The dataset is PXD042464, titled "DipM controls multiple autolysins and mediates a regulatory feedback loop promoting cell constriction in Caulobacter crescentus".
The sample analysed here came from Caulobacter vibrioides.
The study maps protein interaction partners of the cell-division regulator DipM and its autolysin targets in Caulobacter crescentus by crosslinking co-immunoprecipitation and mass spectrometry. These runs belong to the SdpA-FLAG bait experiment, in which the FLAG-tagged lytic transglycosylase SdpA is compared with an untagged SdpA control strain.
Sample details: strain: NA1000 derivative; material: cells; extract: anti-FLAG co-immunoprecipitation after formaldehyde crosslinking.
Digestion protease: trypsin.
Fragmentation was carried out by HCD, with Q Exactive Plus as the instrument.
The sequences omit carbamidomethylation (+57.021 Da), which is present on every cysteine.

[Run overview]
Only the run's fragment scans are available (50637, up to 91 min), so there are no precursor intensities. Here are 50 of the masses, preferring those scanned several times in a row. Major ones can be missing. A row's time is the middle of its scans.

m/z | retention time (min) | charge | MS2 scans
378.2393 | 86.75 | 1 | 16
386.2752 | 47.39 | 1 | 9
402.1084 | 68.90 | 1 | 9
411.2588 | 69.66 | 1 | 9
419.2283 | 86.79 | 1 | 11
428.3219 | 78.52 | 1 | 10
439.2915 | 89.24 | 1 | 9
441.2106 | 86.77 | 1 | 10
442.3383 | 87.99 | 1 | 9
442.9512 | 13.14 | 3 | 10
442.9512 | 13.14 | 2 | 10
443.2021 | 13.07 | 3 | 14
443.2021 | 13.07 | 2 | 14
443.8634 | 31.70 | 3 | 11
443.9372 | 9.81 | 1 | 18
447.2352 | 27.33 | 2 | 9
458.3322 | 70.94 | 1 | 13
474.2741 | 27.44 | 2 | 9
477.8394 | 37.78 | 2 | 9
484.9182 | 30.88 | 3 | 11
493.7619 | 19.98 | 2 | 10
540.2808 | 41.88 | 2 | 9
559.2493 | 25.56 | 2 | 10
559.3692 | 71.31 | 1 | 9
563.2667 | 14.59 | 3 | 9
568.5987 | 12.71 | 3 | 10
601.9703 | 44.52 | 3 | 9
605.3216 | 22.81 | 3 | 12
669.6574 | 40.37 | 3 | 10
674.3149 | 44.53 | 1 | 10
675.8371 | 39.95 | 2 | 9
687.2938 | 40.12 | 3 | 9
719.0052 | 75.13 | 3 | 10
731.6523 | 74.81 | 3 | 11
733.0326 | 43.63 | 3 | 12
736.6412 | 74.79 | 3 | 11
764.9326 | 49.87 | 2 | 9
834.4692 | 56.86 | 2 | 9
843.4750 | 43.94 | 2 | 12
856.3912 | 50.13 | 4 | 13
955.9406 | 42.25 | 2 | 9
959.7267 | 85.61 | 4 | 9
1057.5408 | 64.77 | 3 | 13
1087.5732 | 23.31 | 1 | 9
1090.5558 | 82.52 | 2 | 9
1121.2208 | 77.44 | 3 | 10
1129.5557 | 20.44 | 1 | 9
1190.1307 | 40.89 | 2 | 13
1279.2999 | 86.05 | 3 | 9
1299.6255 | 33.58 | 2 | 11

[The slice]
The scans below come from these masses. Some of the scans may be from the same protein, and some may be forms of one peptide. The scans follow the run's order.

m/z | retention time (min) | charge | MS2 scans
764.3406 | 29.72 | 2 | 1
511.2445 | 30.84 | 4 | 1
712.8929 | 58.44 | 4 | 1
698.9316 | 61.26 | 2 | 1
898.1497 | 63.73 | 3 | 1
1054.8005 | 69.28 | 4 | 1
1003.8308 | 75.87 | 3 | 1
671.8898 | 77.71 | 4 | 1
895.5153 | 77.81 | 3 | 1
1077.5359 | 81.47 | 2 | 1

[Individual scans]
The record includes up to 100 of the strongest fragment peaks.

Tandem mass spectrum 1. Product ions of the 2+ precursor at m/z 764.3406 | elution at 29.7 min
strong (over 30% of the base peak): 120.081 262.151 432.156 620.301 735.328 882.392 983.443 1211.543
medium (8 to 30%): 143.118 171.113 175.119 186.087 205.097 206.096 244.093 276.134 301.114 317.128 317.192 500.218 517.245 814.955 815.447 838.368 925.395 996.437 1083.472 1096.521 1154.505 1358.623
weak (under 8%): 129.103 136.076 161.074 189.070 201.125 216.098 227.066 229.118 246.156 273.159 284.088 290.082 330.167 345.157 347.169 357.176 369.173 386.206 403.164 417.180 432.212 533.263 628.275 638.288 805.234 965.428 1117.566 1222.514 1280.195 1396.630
Top hit: MGQDLTFDSTDAAR - 99%
Protein: NADH-ubiquinone oxidoreductase (CCNA_03538, A0A0H3CF78)
Explained peaks: 175.119 = y1; 246.156 = y2; 317.192 = y3; 432.212 = y4; 533.263 = y5; 620.301 = y6; 735.328 = y7; 882.392 = y8; 983.443 = y9; 1096.521 = y10; 1211.543 = y11; 1396.630 = y13; 189.070 = b2; 317.128 = b3; 432.156 = b4; 965.428 = y9-H2O; 628.275 = b6-H2O; 161.074 = a2; 186.087 = internal GQ; 201.125 = internal DL-CO; 216.098 = internal QD-CO; 229.118 = internal DL; 244.093 = internal QD; 301.114 = internal GQD; 330.167 = internal DLT; 357.176 = internal QDL; 120.081 = Imm-F

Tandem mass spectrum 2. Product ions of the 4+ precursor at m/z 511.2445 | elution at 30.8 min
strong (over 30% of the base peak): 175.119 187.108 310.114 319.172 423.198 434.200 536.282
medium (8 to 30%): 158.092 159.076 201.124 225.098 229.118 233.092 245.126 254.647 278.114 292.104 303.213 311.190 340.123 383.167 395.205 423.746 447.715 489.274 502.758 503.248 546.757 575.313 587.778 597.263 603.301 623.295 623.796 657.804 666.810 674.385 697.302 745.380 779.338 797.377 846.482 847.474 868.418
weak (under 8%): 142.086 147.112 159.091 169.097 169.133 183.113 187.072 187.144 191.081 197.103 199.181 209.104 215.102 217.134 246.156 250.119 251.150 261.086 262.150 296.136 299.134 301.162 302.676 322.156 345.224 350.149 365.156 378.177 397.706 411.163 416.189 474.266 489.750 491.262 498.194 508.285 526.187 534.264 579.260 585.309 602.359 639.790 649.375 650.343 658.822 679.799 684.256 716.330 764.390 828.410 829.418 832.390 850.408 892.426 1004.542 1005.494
Top hit: GDHLILDADSHASIYDGSR - 99%
Protein: Serine palmitoyltransferase (spt, A0A0H3C7E9)
Explained peaks: 175.119 = y1; 262.150 = y2; 319.172 = y3; 434.200 = y4; 597.263 = y5; 299.134 = y5^2; 797.377 = y7; 868.418 = y8; 546.757 = y10^2; 639.790 = y12^2; 697.302 = y13^2; 310.114 = b3; 423.198 = b4; 536.282 = b5; 764.390 = b7; 587.778 = b11^2; 623.295 = b12^2; 666.810 = b13^2; 158.092 = y1-NH3; 245.126 = y2-NH3; 301.162 = y3-H2O; 416.189 = y4-H2O; 850.408 = y8-H2O; 292.104 = b3-H2O; 657.804 = b13-H2O^2; 395.205 = a4; 508.285 = a5; 159.076 = internal AS; 183.113 = internal SI-H2O; 187.072 = internal DA; 197.103 = internal SH-CO; 201.124 = internal SI; 209.104 = internal HA; 225.098 = internal SH; 229.118 = internal LD; 251.150 = internal HL; 296.136 = internal SHA; 340.123 = internal DSH; 383.167 = internal SHAS; 411.163 = internal ADSH; 623.796 = b12^2 13C

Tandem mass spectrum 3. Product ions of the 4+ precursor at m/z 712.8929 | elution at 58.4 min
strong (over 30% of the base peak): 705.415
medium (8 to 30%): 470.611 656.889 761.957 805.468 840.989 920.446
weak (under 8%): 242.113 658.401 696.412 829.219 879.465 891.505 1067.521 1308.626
Top hit: VICRPYMFTASLPPAVAASTVTALRR - 90%
Protein: Serine palmitoyltransferase (spt, A0A0H3C7E9)
Explained peaks: 656.889 = y13^2; 705.415 = y14^2; 470.611 = y14^3; 761.957 = y15^2; 805.468 = y16^2; 840.989 = y17^2; 891.505 = y18^2; 879.465 = y24^3; 920.446 = b7; 1067.521 = b8; 696.412 = y14-H2O^2; 1308.626 = b11-H2O

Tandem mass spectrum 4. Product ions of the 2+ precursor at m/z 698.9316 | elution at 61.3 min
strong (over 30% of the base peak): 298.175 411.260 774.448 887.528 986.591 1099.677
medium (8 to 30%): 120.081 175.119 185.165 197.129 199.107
Top hit: TPVLVLGATSLIGR - 90%
Protein: NADH-ubiquinone oxidoreductase (CCNA_03538, A0A0H3CF78)
Explained peaks: 175.119 = y1; 774.448 = y8; 887.528 = y9; 986.591 = y10; 1099.677 = y11; 199.107 = b2; 298.175 = b3; 411.260 = b4; 197.129 = internal PV

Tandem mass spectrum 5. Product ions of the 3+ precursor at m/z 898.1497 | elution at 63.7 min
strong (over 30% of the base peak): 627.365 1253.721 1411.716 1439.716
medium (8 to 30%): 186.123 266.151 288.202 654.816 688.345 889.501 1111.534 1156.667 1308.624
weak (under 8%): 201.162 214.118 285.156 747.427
Top hit: VICRPYMFTASLPPAVAASTVTALR - 60%; something else - 40%
Protein: Serine palmitoyltransferase (spt, A0A0H3C7E9), if the peptide is right
Explained peaks: 288.202 = y2; 747.427 = y7; 889.501 = y9; 1156.667 = y12; 1253.721 = y13; 627.365 = y13^2; 1439.716 = b12; 1308.624 = b11-H2O; 654.816 = b11-H2O^2; 1411.716 = a12; 266.151 = internal PPA

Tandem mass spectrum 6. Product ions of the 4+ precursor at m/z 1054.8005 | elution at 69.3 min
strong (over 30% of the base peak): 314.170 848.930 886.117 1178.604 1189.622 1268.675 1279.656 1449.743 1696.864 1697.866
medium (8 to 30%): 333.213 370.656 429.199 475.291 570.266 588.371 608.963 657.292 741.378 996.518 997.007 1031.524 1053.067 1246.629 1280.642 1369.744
Top hit: FDAVHSPTEGVVDGRPTILLGTNNYLGLTFDEQAIAASVK - 90%
Protein: Serine palmitoyltransferase (spt, A0A0H3C7E9)
Explained peaks: 333.213 = y3; 475.291 = y5; 588.371 = y6; 1031.524 = y10; 1178.604 = y11; 1279.656 = y12; 1449.743 = y14; 570.266 = b5; 657.292 = b6; 996.518 = b19^2; 1053.067 = b20^2; 314.170 = internal VVD

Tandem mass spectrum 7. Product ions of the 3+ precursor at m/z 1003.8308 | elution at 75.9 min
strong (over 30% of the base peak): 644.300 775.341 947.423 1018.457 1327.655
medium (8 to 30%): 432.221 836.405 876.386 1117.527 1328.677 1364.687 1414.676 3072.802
Top hit: LYDGLTAMGFLTGPSASPIVAATMPDQER - 90%
Protein: Serine palmitoyltransferase (spt, A0A0H3C7E9)
Explained peaks: 432.221 = y3; 644.300 = y5; 775.341 = y6; 876.386 = y7; 947.423 = y8; 1018.457 = y9; 1117.527 = y10; 1327.655 = y12

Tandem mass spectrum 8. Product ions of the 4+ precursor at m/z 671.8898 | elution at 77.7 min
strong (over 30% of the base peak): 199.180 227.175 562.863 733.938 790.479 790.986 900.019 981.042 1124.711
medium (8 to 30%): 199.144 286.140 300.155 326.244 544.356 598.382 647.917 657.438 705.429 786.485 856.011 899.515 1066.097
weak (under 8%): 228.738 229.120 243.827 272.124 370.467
Top hit: LIVVEGIYSMIGDVAPLKEIAAVKR - 99%
Protein: Serine palmitoyltransferase (spt, A0A0H3C7E9)
Explained peaks: 544.356 = y5; 657.438 = y6; 786.485 = y7; 1124.711 = y10; 562.863 = y10^2; 598.382 = y11^2; 647.917 = y12^2; 705.429 = y13^2; 733.938 = y14^2; 790.479 = y15^2; 856.011 = y16^2; 899.515 = y17^2; 981.042 = y18^2; 1066.097 = y20^2; 227.175 = b2; 326.244 = b3; 199.180 = a2; 199.144 = internal VV; 229.120 = internal VE; 272.124 = internal GDV; 286.140 = internal VEG; 300.155 = internal EGI; 790.986 = y15^2 13C; 900.019 = y17^2 13C

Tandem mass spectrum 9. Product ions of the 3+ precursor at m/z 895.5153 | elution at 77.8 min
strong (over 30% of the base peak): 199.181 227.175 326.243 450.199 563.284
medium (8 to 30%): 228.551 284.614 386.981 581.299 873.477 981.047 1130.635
The same neutral mass as scan 8, at another charge and at about the same time. The peaks in common include scan 8's b2, b3 and y18^2.
Top hit: LIVVEGIYSMIGDVAPLKEIAAVKR - 60%; something else - 40%
Protein: Serine palmitoyltransferase (spt, A0A0H3C7E9), if the peptide is right
Explained peaks: 981.047 = y18^2; 1130.635 = y21^2; 227.175 = b2; 326.243 = b3; 199.181 = a2

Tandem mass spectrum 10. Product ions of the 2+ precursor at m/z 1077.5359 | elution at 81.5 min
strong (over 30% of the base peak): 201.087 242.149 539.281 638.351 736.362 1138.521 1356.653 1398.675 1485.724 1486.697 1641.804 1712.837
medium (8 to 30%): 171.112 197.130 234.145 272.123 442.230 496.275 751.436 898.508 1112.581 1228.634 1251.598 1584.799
Top hit: GLAEAAGVEEDVDFIVGTFSK - 99%
Protein: Serine palmitoyltransferase (spt, A0A0H3C7E9)
Explained peaks: 234.145 = y2; 539.281 = y5; 638.351 = y6; 751.436 = y7; 898.508 = y8; 1112.581 = y10; 1356.653 = y12; 1485.724 = y13; 1584.799 = y14; 1641.804 = y15; 1712.837 = y16; 171.112 = b2; 242.149 = b3; 442.230 = b5; 201.087 = internal AE; 272.123 = internal AEA
Looks chimeric with: GASTDPLDFIECIPFSETR (2+, m/z 1078.00): 736.362 = y6; 1138.521 = y9; 1251.598 = y10; 1398.675 = y11

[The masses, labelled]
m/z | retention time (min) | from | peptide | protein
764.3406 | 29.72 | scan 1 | MGQDLTFDSTDAAR | NADH-ubiquinone oxidoreductase (A0A0H3CF78)
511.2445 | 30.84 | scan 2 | GDHLILDADSHASIYDGSR | spt
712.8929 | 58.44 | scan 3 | VICRPYMFTASLPPAVAASTVTALRR | spt
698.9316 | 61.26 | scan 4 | TPVLVLGATSLIGR | NADH-ubiquinone oxidoreductase (A0A0H3CF78)
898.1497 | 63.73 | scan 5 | VICRPYMFTASLPPAVAASTVTALR (uncertain) | spt, if the peptide is right
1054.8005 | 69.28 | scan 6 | FDAVHSPTEGVVDGRPTILLGTNNYLGLTFDEQAIAASVK | spt
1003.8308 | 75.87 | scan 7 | LYDGLTAMGFLTGPSASPIVAATMPDQER | spt
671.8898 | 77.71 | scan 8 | LIVVEGIYSMIGDVAPLKEIAAVKR | spt
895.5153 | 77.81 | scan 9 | LIVVEGIYSMIGDVAPLKEIAAVKR (uncertain) | spt, if the peptide is right
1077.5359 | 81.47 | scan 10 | GLAEAAGVEEDVDFIVGTFSK | spt

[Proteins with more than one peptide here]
- Scans 1 and 4: 2 peptides of NADH-ubiquinone oxidoreductase (CCNA_03538, A0A0H3CF78). These scans cover residues 9-22 and 260-273 of its 289 residues.
- Scans 2, 3, 6, 7, 8 and 10: 6 peptides of Serine palmitoyltransferase (spt, A0A0H3C7E9). These scans cover residues 29-68, 127-145, 177-201, 224-244, 265-290 and 308-336 of its 404 residues. Scans 5 and 9 may belong here too.